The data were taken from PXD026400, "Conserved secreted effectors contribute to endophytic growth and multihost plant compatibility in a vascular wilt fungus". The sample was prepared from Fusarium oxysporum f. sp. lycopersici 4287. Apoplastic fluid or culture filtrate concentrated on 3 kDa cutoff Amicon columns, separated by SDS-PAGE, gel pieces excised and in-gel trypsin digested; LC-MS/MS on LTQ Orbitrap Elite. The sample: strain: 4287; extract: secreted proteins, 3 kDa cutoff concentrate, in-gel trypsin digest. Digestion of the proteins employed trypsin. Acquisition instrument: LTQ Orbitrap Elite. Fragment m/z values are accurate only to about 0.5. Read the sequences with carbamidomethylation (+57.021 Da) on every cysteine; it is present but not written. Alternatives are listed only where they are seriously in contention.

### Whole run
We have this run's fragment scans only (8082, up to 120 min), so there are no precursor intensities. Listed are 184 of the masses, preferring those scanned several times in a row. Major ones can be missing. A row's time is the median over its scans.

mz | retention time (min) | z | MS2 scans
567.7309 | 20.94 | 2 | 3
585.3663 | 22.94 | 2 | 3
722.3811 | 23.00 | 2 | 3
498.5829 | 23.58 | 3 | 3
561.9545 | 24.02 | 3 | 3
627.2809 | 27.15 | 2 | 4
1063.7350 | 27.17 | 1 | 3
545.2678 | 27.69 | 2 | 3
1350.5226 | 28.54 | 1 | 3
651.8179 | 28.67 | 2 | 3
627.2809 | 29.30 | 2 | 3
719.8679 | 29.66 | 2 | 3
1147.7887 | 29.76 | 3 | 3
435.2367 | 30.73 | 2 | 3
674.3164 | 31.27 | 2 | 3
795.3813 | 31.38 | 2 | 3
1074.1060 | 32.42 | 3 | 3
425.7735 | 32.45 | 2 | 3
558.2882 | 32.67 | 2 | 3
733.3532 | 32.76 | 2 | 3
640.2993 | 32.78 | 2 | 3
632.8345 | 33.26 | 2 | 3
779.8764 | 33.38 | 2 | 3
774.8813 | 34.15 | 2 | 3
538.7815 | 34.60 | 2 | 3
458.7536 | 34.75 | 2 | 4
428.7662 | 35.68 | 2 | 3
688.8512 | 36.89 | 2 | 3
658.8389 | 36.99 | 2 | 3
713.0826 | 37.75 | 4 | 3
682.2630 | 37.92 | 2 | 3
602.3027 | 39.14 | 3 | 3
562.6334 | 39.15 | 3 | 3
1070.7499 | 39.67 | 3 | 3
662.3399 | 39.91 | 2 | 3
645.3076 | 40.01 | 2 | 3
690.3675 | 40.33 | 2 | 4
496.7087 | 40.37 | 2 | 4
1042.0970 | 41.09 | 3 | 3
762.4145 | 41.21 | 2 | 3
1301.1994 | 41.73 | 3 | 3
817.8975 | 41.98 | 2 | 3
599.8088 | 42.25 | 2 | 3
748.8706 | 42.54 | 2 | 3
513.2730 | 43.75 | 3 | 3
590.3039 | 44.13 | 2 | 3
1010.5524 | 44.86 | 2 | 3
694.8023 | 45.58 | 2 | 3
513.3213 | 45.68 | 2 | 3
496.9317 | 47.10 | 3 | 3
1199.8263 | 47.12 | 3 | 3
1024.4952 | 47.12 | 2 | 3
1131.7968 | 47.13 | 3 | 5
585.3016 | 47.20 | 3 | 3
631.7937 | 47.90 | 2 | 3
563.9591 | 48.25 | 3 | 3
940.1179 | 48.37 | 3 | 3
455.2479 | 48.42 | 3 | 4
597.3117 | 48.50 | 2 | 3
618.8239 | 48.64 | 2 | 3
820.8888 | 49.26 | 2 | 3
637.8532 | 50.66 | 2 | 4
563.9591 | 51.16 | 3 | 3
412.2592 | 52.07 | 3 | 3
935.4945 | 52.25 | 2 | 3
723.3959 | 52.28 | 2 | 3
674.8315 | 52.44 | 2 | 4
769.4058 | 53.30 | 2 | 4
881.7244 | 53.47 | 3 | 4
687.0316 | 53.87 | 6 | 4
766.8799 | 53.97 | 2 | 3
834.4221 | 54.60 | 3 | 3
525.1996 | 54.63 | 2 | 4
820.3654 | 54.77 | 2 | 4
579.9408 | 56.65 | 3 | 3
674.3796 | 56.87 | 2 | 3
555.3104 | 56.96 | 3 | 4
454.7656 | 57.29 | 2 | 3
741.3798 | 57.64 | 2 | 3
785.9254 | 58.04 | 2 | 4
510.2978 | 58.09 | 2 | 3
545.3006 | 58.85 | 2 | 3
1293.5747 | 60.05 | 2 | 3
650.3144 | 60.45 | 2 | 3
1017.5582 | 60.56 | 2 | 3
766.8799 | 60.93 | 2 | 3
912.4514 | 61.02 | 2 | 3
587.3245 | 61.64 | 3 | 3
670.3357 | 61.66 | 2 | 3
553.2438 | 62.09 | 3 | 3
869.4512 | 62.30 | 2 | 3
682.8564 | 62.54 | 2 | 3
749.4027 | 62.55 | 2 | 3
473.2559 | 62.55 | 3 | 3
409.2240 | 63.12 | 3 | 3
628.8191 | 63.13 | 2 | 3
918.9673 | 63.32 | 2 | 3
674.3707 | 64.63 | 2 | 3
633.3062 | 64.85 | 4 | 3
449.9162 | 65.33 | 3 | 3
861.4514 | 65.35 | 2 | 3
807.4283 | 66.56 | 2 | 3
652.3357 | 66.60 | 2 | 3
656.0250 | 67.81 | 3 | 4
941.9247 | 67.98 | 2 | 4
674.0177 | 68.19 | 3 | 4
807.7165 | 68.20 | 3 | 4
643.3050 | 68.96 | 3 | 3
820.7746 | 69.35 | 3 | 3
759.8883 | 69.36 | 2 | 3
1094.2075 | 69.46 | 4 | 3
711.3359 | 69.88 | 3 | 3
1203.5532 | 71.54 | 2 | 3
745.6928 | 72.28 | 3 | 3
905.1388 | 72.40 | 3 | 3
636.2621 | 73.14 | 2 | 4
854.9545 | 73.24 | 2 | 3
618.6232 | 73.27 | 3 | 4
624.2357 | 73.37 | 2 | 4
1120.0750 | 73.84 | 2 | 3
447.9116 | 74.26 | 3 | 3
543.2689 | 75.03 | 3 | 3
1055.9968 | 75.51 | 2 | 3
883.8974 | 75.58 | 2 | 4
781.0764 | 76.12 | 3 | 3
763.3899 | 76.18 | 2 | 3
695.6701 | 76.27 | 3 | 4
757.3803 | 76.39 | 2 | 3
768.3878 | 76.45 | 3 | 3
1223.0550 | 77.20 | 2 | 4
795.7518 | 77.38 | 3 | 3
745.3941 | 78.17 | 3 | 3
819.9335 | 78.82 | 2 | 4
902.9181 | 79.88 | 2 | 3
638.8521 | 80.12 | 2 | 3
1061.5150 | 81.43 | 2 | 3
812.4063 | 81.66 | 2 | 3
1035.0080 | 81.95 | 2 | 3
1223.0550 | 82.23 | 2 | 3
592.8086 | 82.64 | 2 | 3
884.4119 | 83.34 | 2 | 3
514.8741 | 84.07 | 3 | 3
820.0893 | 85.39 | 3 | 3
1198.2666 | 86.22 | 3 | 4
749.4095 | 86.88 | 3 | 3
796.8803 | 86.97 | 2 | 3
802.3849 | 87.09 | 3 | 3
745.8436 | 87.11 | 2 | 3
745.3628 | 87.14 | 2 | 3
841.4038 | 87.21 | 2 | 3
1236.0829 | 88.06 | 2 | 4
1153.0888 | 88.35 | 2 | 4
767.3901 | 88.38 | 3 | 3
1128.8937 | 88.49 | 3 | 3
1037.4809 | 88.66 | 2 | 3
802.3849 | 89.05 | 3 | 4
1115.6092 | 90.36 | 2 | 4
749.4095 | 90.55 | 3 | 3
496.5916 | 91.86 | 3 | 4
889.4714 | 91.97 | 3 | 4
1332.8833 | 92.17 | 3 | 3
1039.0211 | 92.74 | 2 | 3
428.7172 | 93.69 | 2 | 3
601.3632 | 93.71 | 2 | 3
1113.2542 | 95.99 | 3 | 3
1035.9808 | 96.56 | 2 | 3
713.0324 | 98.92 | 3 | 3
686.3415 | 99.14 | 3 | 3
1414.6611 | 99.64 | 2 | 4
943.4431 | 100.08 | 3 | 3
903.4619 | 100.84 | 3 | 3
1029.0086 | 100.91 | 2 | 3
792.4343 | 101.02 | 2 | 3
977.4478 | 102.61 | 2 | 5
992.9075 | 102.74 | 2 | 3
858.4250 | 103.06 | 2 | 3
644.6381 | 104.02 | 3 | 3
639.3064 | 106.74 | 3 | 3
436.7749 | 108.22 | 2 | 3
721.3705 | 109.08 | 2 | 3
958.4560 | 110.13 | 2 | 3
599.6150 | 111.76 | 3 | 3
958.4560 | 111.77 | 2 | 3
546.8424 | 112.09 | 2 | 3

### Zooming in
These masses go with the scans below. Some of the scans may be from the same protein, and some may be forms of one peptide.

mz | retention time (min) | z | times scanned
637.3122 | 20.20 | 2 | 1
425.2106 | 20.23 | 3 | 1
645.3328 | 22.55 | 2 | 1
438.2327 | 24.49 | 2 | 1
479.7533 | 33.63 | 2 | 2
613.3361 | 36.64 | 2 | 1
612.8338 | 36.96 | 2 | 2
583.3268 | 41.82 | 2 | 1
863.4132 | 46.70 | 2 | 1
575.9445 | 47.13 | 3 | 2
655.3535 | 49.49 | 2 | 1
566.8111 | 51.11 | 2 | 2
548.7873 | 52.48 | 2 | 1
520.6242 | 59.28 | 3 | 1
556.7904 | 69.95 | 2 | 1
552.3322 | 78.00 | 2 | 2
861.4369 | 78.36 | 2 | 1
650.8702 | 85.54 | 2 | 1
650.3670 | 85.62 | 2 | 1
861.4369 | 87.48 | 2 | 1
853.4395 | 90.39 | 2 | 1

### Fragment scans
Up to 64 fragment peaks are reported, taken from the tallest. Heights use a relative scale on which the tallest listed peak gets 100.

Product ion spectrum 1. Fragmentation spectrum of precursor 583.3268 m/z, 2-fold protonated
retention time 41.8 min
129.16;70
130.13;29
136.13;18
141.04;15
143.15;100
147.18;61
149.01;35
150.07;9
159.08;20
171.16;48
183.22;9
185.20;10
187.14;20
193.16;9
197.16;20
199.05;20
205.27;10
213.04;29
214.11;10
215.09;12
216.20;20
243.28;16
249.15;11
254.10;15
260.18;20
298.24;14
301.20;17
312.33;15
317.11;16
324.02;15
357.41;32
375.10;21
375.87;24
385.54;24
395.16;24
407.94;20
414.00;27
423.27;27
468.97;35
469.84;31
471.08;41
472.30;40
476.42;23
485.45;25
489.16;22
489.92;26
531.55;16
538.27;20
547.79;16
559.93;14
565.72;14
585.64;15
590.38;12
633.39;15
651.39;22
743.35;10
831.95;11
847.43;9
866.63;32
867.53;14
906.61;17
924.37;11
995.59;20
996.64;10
Top hit: GLESKLDYIK
Confidence in the match: 99%
Fragment matches: y1-H2O (129.16); immonium Y (136.13); a2 (143.15); y1 (147.18); b2 (171.16); y2 (260.18); y3 (423.27); y4 (538.27); y5-H2O (633.39); y5 (651.39); b7 (743.35); y7 (866.63); y7 isotope (867.53); b8 (906.61); y8 (995.59); y8 isotope (996.64)

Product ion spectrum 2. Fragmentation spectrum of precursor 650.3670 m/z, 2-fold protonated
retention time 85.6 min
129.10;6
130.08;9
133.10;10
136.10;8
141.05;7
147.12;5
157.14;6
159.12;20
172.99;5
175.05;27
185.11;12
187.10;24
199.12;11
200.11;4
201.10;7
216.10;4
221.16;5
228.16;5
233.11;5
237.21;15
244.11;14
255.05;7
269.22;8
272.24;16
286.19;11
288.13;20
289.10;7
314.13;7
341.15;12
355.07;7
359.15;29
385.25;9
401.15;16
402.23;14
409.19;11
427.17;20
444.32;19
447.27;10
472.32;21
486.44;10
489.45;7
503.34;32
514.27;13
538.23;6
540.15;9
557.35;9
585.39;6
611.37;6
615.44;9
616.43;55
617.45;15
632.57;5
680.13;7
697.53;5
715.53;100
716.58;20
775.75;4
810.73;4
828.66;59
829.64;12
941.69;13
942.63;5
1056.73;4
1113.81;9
Top hit: ADGDLIVLTLNR
Confidence in the match: 99%
Fragment matches: y1-H2O (157.14); a2 (159.12); y1 (175.05); b2 (187.10); a3 (216.10); b3 (244.11); y2-NH3 (272.24); b4-H2O (341.15); b4 (359.15); y3-NH3 (385.25); a5 (444.32); b5 (472.32); y4 (503.34); y10²⁺ or a6 (557.35); b6 (585.39); y5 (616.43); y5 isotope (617.45); y6-H2O (697.53); y6 (715.53); y6 isotope (716.58); y7 (828.66); y7 isotope (829.64); y8 (941.69); y8 isotope (942.63); y9 (1056.73); y10 (1113.81)

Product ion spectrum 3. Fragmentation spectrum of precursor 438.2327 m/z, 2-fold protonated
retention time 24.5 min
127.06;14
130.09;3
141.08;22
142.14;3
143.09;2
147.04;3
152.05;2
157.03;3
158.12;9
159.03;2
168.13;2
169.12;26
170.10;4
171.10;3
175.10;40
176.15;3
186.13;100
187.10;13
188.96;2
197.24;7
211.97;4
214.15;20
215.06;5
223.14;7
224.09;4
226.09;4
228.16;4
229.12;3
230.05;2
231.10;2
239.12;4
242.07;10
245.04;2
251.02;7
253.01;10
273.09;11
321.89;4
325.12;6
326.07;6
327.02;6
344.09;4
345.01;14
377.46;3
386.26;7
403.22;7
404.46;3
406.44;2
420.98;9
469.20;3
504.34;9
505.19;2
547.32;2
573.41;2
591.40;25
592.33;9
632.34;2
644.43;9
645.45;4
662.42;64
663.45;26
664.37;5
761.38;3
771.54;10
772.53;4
Top hit: NVASTLDR
Confidence in the match: 95%
Fragment matches: y1-NH3 (158.12); y1 (175.10); a2 (186.13); b2 (214.15); y4²⁺ (253.01); y2-NH3 (273.09); y3-NH3 (386.26); y3 (403.22); y4 (504.34); y4 isotope (505.19); y5-H2O (573.41); y5 (591.40); y5 isotope (592.33); y6-H2O (644.43); y6 (662.42); y6 isotope (663.45); y7 (761.38)

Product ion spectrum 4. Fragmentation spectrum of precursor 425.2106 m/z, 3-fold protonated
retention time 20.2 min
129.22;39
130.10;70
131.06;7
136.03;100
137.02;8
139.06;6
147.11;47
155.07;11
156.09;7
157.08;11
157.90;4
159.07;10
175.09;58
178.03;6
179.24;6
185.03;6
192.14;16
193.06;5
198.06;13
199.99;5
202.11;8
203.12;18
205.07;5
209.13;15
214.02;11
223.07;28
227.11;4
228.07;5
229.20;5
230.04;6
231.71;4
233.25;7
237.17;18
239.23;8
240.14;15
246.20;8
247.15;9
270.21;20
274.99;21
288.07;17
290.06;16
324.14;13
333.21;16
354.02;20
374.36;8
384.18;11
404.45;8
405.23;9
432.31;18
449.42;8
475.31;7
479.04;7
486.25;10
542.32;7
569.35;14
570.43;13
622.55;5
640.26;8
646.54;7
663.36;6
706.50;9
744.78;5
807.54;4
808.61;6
Top hit: DSYTTHHVSVK
Confidence in the match: 99%
Fragment matches: y1-H2O (129.22); y1-NH3 (130.10); immonium Y (136.03); y1 (147.11); a2 (175.09); b2-H2O (185.03); b2 (203.12); y2-NH3 (229.20); y2 (246.20); y3 (333.21); y6²⁺ (354.02); y7²⁺ (404.45); y4 (432.31); y5 (569.35); y6 (706.50); y7 (807.54)

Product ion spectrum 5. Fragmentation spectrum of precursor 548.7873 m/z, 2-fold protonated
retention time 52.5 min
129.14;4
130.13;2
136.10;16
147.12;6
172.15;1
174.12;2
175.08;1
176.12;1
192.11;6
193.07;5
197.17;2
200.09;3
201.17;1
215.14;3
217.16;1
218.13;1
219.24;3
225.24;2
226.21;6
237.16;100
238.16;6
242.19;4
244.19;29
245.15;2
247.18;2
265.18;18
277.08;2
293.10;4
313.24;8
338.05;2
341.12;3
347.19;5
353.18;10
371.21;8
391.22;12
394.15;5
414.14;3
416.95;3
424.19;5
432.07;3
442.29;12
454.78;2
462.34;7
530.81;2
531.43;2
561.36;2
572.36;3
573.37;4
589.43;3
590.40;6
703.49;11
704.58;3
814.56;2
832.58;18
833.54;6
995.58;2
Top hit: TYEIQAFPK
Confidence in the match: 99%
Fragment matches: y1-H2O (129.14); immonium Y (136.10); y1 (147.12); y2-H2O (226.21); a2 (237.16); y2 (244.19); b2-H2O (247.18); b2 (265.18); y3 (391.22); b3 (394.15); y7²⁺ (416.95); y4 (462.34); y5-H2O (572.36); y5-NH3 (573.37); y5 (590.40); y6 (703.49); y6 isotope (704.58); y7 (832.58); y7 isotope (833.54); y8 (995.58)

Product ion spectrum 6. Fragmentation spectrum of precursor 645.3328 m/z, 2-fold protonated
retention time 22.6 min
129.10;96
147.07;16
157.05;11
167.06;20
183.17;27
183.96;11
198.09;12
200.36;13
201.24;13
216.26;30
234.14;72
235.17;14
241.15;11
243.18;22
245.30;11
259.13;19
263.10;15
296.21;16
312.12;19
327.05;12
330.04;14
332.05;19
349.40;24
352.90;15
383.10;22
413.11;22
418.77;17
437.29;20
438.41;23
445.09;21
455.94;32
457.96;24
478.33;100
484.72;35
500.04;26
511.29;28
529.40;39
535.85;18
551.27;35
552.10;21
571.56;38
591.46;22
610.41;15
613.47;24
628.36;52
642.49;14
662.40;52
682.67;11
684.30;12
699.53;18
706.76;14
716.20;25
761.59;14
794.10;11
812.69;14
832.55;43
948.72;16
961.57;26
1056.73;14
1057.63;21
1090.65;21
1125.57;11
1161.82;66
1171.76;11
Top hit: KAEEAVAIEDSK
Confidence in the match: 99%
Fragment matches: y1-H2O (129.10); y1 (147.07); b2-NH3 (183.17); b2 (200.36); y2-H2O (216.26); y2 (234.14); b3-NH3 (312.12); y3 (349.40); y4 (478.33); b5-H2O (511.29); b5 (529.40); y5 (591.46); b6-H2O (610.41); b6 (628.36); y6 (662.40); b7 (699.53); y7 (761.59); b8 (812.69); y8 (832.55); y9 (961.57); b10 (1056.73); y10 (1090.65); b11-H2O (1125.57); y11 (1161.82)

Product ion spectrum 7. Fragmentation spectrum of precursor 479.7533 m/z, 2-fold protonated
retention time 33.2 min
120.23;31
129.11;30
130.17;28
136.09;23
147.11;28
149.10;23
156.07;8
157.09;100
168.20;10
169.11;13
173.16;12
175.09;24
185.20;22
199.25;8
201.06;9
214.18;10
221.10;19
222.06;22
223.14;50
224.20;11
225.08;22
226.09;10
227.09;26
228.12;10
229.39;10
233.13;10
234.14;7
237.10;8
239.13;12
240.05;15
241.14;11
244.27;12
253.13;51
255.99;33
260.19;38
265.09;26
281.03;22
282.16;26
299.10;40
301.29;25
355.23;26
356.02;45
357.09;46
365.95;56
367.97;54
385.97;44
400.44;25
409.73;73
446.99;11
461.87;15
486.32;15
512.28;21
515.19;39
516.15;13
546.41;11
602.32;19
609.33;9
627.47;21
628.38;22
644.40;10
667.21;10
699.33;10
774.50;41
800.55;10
Top hit: ALFDHDIK
Confidence in the match: 70%
Fragment matches: immonium F (120.23); y1-H2O (129.11); y1 (147.11); a2 (157.09); b2 (185.20); y2 (260.19); y4 (512.28); y5-H2O (609.33); y5 (627.47); b6 (699.33); y6 (774.50)

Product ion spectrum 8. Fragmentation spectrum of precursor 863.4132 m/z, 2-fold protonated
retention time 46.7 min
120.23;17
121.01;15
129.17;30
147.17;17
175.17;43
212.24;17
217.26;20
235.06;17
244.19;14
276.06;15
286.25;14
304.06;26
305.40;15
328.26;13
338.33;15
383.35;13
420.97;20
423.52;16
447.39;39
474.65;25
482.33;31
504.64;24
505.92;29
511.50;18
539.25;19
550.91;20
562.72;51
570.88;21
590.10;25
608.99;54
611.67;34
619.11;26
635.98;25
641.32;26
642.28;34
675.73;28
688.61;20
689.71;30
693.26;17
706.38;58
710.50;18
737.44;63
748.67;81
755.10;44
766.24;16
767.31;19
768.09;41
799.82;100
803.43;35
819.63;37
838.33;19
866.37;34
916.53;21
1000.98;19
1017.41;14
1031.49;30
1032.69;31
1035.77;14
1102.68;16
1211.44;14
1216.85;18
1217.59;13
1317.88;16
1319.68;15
Top hit: SSFSTNADLYQHISR
Confidence in the match: 99%
Fragment matches: immonium F (120.23); a2 (147.17); y1 or b2 (175.17); y2-H2O (244.19); b3-H2O (304.06); a5 (482.33); y10²⁺ (608.99); y6 (803.43); y7 (916.53); y8 (1031.49); y9 (1102.68); y10 (1216.85); y11 (1317.88)

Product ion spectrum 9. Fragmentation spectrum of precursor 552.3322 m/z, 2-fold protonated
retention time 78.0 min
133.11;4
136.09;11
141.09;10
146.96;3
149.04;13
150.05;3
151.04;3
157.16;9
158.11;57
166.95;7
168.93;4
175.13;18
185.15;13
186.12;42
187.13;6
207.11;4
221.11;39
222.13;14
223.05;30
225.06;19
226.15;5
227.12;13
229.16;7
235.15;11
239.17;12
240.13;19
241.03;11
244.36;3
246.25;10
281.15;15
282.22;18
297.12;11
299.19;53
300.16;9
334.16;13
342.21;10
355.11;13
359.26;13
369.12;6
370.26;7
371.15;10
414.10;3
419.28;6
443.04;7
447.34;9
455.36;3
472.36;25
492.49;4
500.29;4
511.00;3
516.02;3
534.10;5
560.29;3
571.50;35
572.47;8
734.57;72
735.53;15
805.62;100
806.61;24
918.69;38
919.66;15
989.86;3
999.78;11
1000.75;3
Top hit: NALAYVILAR
Confidence in the match: 99%
Fragment matches: immonium Y (136.09); y1-H2O (157.16); a2 (158.11); y1 (175.13); b2 (186.12); y2-NH3 (229.16); y2 (246.25); b3-H2O (281.15); b3-NH3 (282.22); b3 (299.19); a4 or y3-NH3 (342.21); y3 (359.26); b4 (370.26); y4-NH3 (455.36); y4 (472.36); y5 (571.50); y5 isotope (572.47); y6 (734.57); y6 isotope (735.53); y7 (805.62); y7 isotope (806.61); y8 (918.69); y8 isotope (919.66)

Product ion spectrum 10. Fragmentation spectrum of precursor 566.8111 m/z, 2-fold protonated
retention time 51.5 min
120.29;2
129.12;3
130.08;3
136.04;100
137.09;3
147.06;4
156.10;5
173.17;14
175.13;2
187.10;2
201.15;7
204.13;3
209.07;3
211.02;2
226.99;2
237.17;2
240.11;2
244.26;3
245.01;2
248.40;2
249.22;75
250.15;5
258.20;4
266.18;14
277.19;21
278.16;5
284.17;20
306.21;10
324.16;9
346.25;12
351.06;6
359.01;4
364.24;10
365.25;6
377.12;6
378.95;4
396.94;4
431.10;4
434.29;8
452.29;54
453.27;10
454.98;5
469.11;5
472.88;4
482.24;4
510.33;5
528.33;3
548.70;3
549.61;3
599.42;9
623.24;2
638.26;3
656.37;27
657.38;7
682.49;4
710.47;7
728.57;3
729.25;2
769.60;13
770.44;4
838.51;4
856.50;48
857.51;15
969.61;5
Top hit: YLSLGFPAHK
Confidence in the match: 99%
Fragment matches: y1-H2O (129.12); y1 (147.06); a2 (249.22); y2-H2O (266.18); b2 (277.19); y2 (284.17); b3-H2O (346.25); b3 (364.24); y4-H2O (434.29); y4 (452.29); y4 isotope (453.27); y5 (599.42); y6 (656.37); y6 isotope (657.38); y7 (769.60); y7 isotope (770.44); y8-H2O (838.51); y8 (856.50); y8 isotope (857.51); y9 (969.61)

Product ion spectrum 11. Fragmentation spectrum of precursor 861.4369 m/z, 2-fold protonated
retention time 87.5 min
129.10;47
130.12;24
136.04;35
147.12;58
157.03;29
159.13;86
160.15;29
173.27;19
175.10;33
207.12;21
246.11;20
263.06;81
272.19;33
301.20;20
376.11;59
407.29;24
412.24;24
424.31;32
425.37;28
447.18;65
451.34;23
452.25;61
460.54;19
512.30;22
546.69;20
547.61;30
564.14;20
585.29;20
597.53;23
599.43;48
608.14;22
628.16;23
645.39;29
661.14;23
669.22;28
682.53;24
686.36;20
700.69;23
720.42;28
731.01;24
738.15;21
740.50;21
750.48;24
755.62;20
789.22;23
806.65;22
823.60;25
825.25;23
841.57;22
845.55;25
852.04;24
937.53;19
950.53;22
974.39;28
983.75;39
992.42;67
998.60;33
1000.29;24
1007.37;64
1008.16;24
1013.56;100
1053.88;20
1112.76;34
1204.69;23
Top hit: DM(ox)IAYVPSETPLIEK
Confidence in the match: 99%
Fragment matches: y1-H2O (129.10); immonium Y (136.04); y1 (147.12); b2 (263.06); b3 (376.11); b4 (447.18); y5 (599.43); y9 (1013.56); y10 (1112.76)

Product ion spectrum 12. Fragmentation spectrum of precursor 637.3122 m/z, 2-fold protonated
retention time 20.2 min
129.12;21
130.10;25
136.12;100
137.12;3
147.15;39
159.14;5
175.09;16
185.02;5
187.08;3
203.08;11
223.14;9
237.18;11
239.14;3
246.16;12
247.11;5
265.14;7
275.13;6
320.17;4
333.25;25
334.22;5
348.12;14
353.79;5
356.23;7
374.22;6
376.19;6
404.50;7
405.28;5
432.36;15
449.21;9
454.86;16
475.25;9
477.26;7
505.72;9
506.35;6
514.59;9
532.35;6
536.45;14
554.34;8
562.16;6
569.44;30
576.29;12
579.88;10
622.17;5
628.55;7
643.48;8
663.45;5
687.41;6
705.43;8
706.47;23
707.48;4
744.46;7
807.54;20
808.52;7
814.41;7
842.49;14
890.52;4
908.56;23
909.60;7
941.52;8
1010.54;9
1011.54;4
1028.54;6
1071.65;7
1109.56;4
The same neutral mass as scan 4, at another charge and at about the same time. Recurring here: scan 4's b2, y1, y2, y3, y4, y5, y6 and y7.
Top hit: DSYTTHHVSVK
Confidence in the match: 99%
Fragment matches: y1-H2O (129.12); y1-NH3 (130.10); immonium Y (136.12); y1 (147.15); a2 (175.09); b2-H2O (185.02); b2 (203.08); y2 (246.16); y3 (333.25); b3-H2O (348.12); y4 (432.36); b4-H2O (449.21); y8²⁺ (454.86); y9²⁺ (536.45); y5 (569.44); y10²⁺ (579.88); p-H2O²⁺ (628.55); b6-H2O (687.41); b6 (705.43); y6 (706.47); y6 isotope (707.48); y7 (807.54); y7 isotope (808.52); a7 (814.41); b7 (842.49); y8-H2O (890.52); y8 (908.56); y8 isotope (909.60); b8 (941.52); b9-H2O (1010.54); b9-H2O isotope (1011.54); b9 (1028.54); y9 (1071.65); b10-H2O (1109.56)

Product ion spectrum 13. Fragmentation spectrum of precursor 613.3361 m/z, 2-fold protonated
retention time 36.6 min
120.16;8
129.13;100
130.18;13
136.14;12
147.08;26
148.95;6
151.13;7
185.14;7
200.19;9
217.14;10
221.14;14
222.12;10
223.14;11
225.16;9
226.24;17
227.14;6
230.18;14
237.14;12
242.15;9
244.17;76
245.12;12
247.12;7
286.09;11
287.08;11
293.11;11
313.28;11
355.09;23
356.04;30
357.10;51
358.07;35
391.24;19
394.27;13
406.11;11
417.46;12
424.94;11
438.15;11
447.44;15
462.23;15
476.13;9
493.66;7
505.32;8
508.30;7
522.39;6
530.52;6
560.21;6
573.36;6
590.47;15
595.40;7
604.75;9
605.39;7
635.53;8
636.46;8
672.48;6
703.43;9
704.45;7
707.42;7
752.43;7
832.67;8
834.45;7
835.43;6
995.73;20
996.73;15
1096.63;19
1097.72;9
Top hit: KTYEIQAFPK selected as M+1
Confidence in the match: 99%
Fragment matches: immonium F (120.16); y1-H2O (129.13); immonium Y (136.14); y1 (147.08); y2-H2O (226.24); b2 (230.18); y2 (244.17); y3 (391.24); y4 (462.23); b4-NH3 (505.32); b4 (522.39); y5-NH3 (573.36); y5 (590.47); y6 (703.43); b7 (834.45); y9 (1096.63); y9 isotope (1097.72)

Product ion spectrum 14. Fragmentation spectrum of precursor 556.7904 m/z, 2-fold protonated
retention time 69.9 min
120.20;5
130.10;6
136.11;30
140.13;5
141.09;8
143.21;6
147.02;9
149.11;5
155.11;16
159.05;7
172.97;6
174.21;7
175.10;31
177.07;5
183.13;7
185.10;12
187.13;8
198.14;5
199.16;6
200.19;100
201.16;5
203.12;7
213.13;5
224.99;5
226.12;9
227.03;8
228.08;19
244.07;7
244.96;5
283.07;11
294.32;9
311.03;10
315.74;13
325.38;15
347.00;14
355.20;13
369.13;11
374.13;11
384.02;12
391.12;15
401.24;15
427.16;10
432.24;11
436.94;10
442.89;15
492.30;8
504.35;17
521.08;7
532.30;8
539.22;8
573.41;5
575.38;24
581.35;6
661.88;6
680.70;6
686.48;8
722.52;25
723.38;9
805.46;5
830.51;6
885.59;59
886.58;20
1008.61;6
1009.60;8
Top hit: NIYFALTDR
Confidence in the match: 90%
Fragment matches: immonium F (120.20); immonium Y (136.11); y1 (175.10); a2 (200.19); b2 (228.08); b3-NH3 or y3-NH3 (374.13); y3 or b3 (391.12); y4 (504.35); y5 (575.38); a5 (581.35); y6 or b6 (722.52); b7-H2O (805.46); y7 (885.59); y7 isotope (886.58)

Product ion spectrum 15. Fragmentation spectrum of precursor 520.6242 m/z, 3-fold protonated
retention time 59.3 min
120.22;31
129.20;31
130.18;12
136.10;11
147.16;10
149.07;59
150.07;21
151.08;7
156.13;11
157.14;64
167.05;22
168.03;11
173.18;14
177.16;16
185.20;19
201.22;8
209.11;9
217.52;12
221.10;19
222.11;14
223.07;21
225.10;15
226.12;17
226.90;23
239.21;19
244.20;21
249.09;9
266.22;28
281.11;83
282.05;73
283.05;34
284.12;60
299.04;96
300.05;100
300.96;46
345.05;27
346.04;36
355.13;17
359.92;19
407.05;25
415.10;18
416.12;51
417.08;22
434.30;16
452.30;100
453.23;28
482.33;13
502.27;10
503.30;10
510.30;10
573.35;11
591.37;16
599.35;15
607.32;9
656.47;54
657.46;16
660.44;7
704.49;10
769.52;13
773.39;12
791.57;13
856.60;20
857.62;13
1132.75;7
Compared with scan 10, this peptide measures about 427.24 Da heavier. Shared peaks include scan 10's y1, y2, y4, y5, y6, y7 and y8. Moved by the same mass: scan 10's b2 to 704.49 (b6 here), b3 to 791.57 (b7 here).
Top hit: AIDKYLSLGFPAHK
Confidence in the match: 99%
Fragment matches: immonium F (120.22); y1-H2O (129.20); immonium Y (136.10); y1 (147.16); a2 (157.14); b2-H2O (167.05); b2 (185.20); y4²⁺ (226.90); y2-H2O (266.22); y2 (284.12); b3 (300.05); y3 (355.13); y4-H2O (434.30); y4 (452.30); y4 isotope (453.23); b5-H2O (573.35); b5 (591.37); y5 (599.35); y6 (656.47); y6 isotope (657.46); b6 (704.49); y7 (769.52); b7-H2O (773.39); b7 (791.57); y8 (856.60); y8 isotope (857.62); y10 (1132.75)

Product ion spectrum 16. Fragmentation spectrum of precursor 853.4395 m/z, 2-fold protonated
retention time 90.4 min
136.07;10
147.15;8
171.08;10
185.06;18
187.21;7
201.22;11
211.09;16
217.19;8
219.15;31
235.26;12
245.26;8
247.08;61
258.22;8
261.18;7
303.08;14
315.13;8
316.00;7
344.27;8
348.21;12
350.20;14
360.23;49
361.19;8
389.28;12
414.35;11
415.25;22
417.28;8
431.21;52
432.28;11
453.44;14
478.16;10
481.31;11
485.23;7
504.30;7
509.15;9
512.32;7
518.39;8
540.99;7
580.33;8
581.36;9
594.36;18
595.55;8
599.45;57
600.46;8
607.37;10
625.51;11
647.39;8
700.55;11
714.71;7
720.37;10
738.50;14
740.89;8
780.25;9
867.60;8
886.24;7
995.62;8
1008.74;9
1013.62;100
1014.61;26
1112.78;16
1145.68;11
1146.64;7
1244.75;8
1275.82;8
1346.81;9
Compared with scan 11, this peptide measures about 15.99 Da lighter. Recurring here: that scan's y1, y5, y9 and y10. Moved by the same mass: that scan's b2 to 247.08, b3 to 360.23, b4 to 431.21.
Top hit: DMIAYVPSETPLIEK
Confidence in the match: 99%
Fragment matches: immonium Y (136.07); y1 (147.15); a2 (219.15); b2 (247.08); y2-H2O (258.22); b3 (360.23); b3 isotope (361.19); y3 (389.28); y7²⁺ (415.25); b4 (431.21); b4 isotope (432.28); y5-H2O (581.36); b5 (594.36); b5 isotope (595.55); y5 (599.45); y5 isotope (600.46); y6 (700.55); y9-H2O (995.62); y9 (1013.62); y9 isotope (1014.61); y10 (1112.78); y11 (1275.82); y12 (1346.81)

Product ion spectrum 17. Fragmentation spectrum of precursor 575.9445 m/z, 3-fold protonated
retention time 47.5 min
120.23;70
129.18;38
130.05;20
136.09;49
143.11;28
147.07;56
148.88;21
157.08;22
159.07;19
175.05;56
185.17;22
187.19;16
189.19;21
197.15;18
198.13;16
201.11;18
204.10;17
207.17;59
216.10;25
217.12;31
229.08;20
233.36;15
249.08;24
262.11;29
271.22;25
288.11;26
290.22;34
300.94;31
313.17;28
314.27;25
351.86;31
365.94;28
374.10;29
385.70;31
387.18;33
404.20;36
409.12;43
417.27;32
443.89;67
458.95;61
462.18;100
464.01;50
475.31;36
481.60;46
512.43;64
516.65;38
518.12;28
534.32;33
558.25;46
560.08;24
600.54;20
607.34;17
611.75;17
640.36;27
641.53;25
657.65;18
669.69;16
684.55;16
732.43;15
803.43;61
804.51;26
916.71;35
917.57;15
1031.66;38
The same neutral mass as scan 8, at another charge. Recurring here: scan 8's y6, y7 and y8.
Top hit: SSFSTNADLYQHISR
Confidence in the match: 99%
Fragment matches: immonium F (120.23); immonium Y (136.09); a2 (147.07); b2-H2O or y1-H2O (157.08); y1 or b2 (175.05); y2 (262.11); b4 (409.12); y7²⁺ (458.95); b9²⁺ (462.18); y4 (512.43); y8²⁺ (516.65); y13³⁺ (518.12); b6-NH3 (607.34); y5 (640.36); y6 (803.43); y6 isotope (804.51); y7 (916.71); y7 isotope (917.57); y8 (1031.66)

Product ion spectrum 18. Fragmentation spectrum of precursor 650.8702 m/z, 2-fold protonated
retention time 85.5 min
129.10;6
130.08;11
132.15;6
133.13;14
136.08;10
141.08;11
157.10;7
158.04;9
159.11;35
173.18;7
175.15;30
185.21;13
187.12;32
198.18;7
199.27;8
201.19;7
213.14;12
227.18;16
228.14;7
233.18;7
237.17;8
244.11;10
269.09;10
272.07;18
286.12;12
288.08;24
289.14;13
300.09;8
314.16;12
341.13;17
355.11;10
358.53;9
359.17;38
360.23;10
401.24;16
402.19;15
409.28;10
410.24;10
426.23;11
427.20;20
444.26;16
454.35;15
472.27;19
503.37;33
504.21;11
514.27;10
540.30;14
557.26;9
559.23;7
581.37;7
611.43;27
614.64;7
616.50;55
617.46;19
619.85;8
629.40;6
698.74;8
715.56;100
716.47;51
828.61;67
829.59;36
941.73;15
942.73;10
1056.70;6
Top hit: ADGDLIVLTLNR selected as M+1
Confidence in the match: 99%
Fragment matches: y1-H2O (157.10); a2 (159.11); y1 (175.15); b2 (187.12); b3 (244.11); b4-H2O (341.13); y6²⁺ (358.53); b4 (359.17); b4 isotope (360.23); a5 (444.26); b5-H2O (454.35); b5 (472.27); y4 (503.37); y4 isotope (504.21); y5 (616.50); y5 isotope (617.46); y6 (715.56); y6 isotope (716.47); y7 (828.61); y7 isotope (829.59); y8 (941.73); y8 isotope (942.73); y9 (1056.70)

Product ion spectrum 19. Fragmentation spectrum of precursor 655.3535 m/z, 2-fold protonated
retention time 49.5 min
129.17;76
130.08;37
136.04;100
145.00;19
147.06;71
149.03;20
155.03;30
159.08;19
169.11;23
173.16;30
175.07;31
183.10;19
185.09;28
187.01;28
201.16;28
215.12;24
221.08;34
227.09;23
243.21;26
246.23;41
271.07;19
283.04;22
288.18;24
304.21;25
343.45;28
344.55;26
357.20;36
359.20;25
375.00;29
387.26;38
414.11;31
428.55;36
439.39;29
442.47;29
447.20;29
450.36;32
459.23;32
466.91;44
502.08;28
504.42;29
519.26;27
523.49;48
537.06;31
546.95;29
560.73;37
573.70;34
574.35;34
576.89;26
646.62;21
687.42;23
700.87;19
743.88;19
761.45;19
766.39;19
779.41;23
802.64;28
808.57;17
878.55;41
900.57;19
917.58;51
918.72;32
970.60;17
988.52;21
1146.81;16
Top hit: YGTADDLKSLVK
Confidence in the match: 99%
Fragment matches: y1-H2O (129.17); y1 (147.06); b2 (221.08); y2 (246.23); b3-H2O (304.21); y3 (359.20); y8²⁺ (459.23); y5 (574.35); p-H2O²⁺ (646.62); y6 (687.42); y7 (802.64); y8 (917.58); y8 isotope (918.72); y9-H2O (970.60); y9 (988.52)

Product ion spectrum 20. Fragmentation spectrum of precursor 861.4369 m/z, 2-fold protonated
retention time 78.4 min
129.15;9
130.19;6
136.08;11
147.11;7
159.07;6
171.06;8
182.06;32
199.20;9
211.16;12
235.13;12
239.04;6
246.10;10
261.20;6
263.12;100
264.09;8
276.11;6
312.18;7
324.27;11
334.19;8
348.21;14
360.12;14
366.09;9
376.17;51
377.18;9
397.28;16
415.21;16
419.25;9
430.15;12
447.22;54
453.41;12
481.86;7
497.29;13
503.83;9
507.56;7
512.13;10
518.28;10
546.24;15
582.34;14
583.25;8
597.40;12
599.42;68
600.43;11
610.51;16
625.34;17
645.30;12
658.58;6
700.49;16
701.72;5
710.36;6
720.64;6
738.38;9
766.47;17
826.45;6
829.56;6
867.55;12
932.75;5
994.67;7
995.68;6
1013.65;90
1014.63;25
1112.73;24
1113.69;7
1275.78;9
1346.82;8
Same precursor as scan 11, but 9 min earlier. Shared peaks include scan 11's b2, b3, b4, y1, y5, y9 and y10.
Top hit: DM(ox)IAYVPSETPLIEK
Confidence in the match: 99%
Fragment matches: y1-H2O (129.15); immonium Y (136.08); y1 (147.11); a2 (235.13); b2-NH3 (246.10); b2 (263.12); y2 (276.11); a3 (348.21); b3 (376.17); b3 isotope (377.18); y7²⁺ (415.21); a4 (419.25); b4 (447.22); y9²⁺ (507.56); a5 (582.34); y5 (599.42); y5 isotope (600.43); y6 (700.49); y7 (829.56); y9 (1013.65); y9 isotope (1014.63); y10 (1112.73); y10 isotope (1113.69); y11 (1275.78); y12 (1346.82)

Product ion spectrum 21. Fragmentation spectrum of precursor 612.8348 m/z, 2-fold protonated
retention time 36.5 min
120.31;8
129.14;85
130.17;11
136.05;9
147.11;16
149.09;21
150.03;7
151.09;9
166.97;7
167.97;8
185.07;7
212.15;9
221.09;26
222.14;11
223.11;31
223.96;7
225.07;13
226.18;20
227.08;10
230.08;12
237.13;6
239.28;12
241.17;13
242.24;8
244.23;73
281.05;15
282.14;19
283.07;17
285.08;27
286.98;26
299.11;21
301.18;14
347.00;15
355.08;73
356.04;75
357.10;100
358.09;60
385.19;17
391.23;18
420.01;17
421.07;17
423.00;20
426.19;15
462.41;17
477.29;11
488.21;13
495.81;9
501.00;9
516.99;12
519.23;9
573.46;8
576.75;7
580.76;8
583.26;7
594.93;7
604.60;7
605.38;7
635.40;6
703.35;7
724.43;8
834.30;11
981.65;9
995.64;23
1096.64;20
Against scan 5, this peptide measures about 128.10 Da heavier. Shared peaks include that scan's y1, y2, y3, y4, y6 and y8.
Top hit: KTYEIQAFPK
Confidence in the match: 99%
Fragment matches: immonium F (120.31); y1-H2O (129.14); immonium Y (136.05); y1 (147.11); b2-H2O (212.15); y2-H2O (226.18); b2 (230.08); y2 (244.23); y3 (391.23); y4 (462.41); y5-NH3 (573.46); b5 (635.40); y6 (703.35); b7 (834.30); b8 (981.65); y8 (995.64); y9 (1096.64)

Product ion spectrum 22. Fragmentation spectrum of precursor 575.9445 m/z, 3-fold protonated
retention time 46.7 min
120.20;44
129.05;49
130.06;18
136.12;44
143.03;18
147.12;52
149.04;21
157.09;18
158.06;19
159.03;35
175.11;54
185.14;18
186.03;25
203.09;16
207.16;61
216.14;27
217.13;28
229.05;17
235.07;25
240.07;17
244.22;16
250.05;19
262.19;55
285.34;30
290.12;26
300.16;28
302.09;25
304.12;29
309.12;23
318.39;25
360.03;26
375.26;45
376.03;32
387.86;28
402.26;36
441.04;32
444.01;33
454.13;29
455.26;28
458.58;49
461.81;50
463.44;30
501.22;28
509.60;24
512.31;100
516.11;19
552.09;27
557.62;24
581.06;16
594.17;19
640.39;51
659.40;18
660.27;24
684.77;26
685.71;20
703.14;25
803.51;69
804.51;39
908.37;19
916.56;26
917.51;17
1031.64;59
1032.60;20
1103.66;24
The same precursor as scan 17. Recurring here: scan 17's y2, y4, y5, y6, y7, y7²⁺ and y8.
Top hit: SSFSTNADLYQHISR
Confidence in the match: 99%
Fragment matches: immonium F (120.20); immonium Y (136.12); a2 (147.12); b2-H2O or y1-H2O (157.09); y1-NH3 or b2-NH3 (158.06); y1 or b2 (175.11); y2-H2O (244.22); y2 (262.19); b3-H2O (304.12); y3 (375.26); y6²⁺ (402.26); y7²⁺ (458.58); y4 (512.31); y9²⁺ (552.09); y5 (640.39); y11²⁺ (659.40); y12²⁺ (703.14); y6 (803.51); y6 isotope (804.51); y7 (916.56); y7 isotope (917.51); y8 (1031.64); y8 isotope (1032.60)

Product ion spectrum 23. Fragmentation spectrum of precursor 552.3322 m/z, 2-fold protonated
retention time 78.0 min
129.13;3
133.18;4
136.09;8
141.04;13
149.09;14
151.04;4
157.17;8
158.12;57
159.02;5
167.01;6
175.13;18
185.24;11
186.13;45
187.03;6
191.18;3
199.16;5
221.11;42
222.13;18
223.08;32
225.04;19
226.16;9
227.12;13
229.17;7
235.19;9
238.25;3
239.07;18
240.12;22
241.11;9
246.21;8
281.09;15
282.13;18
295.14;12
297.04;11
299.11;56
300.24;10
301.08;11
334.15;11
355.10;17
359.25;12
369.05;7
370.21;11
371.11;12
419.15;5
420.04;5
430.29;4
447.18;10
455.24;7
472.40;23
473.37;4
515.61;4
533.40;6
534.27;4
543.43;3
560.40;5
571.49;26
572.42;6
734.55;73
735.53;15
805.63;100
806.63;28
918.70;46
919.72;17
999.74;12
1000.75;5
The same precursor as scan 9 and at about the same time. Shared peaks include scan 9's y1, y2, y3, y4, y5, y6, y7 and y8.
Top hit: NALAYVILAR
Confidence in the match: 99%
Fragment matches: immonium Y (136.09); y1-H2O (157.17); a2 (158.12); y1 (175.13); b2 (186.13); y2-NH3 (229.17); y2 (246.21); b3-NH3 (282.13); b3 (299.11); y3 (359.25); b4 (370.21); y4 (472.40); y4 isotope (473.37); b5 (533.40); p-H2O²⁺ (543.43); y5 (571.49); y5 isotope (572.42); y6 (734.55); y6 isotope (735.53); y7 (805.63); y7 isotope (806.63); y8 (918.70); y8 isotope (919.72)

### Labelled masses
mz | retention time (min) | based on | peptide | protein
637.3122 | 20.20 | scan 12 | DSYTTHHVSVK | chitinase (A0A0J9VHJ3)
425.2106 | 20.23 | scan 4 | DSYTTHHVSVK | chitinase (A0A0J9VHJ3)
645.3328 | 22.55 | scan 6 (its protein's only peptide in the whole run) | KAEEAVAIEDSK | Phosphoglycolate phosphatase (A0A0J9V2Z6) (rests on one peptide)
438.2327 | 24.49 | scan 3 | NVASTLDR | chitinase (A0A0J9VHJ3)
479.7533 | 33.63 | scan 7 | ALFDHDIK (uncertain) | chitinase (A0A0J9VHJ3), if the peptide is right
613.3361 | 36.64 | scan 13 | KTYEIQAFPK selected as M+1 | chitinase (A0A0J9VHJ3)
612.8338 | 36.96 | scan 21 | KTYEIQAFPK | chitinase (A0A0J9VHJ3)
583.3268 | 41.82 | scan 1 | GLESKLDYIK | Alpha-amylase (A0A0J9WA39)
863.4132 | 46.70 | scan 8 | SSFSTNADLYQHISR | Alpha-amylase (A0A0J9WA39)
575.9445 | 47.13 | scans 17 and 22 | SSFSTNADLYQHISR | Alpha-amylase (A0A0J9WA39)
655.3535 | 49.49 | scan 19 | YGTADDLKSLVK | Alpha-amylase (A0A0J9WA39)
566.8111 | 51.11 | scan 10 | YLSLGFPAHK | chitinase (A0A0J9VHJ3)
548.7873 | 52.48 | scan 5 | TYEIQAFPK | chitinase (A0A0J9VHJ3)
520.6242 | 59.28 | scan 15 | AIDKYLSLGFPAHK | chitinase (A0A0J9VHJ3)
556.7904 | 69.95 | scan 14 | NIYFALTDR | Alpha-amylase (A0A0J9WA39)
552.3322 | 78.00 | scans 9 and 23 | NALAYVILAR | Alpha-amylase (A0A0J9WA39)
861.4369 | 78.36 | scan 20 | DM(ox)IAYVPSETPLIEK | chitinase (A0A0J9VHJ3)
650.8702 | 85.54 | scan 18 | ADGDLIVLTLNR selected as M+1 | Alpha-amylase (A0A0J9WA39)
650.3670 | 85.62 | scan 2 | ADGDLIVLTLNR | Alpha-amylase (A0A0J9WA39)
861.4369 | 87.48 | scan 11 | DM(ox)IAYVPSETPLIEK | chitinase (A0A0J9VHJ3)
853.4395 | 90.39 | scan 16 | DMIAYVPSETPLIEK | chitinase (A0A0J9VHJ3)

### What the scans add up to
- Scans 1, 2, 8, 9, 14, 17, 18, 19, 22 and 23: 6 peptides of Alpha-amylase (FOXG_16920, A0A0J9WA39). These scans cover residues 29-37, 63-72, 107-118, 315-324, 352-366 and 397-408 of its 460 residues.
- Scans 3, 4, 5, 10, 11, 12, 13, 15, 16, 20 and 21: 7 peptides of chitinase (FOXG_10748, A0A0J9VHJ3). These scans cover residues 112-119, 147-156, 180-194, 211-221 and 226-239 of its 432 residues. Scan 7 may belong here too.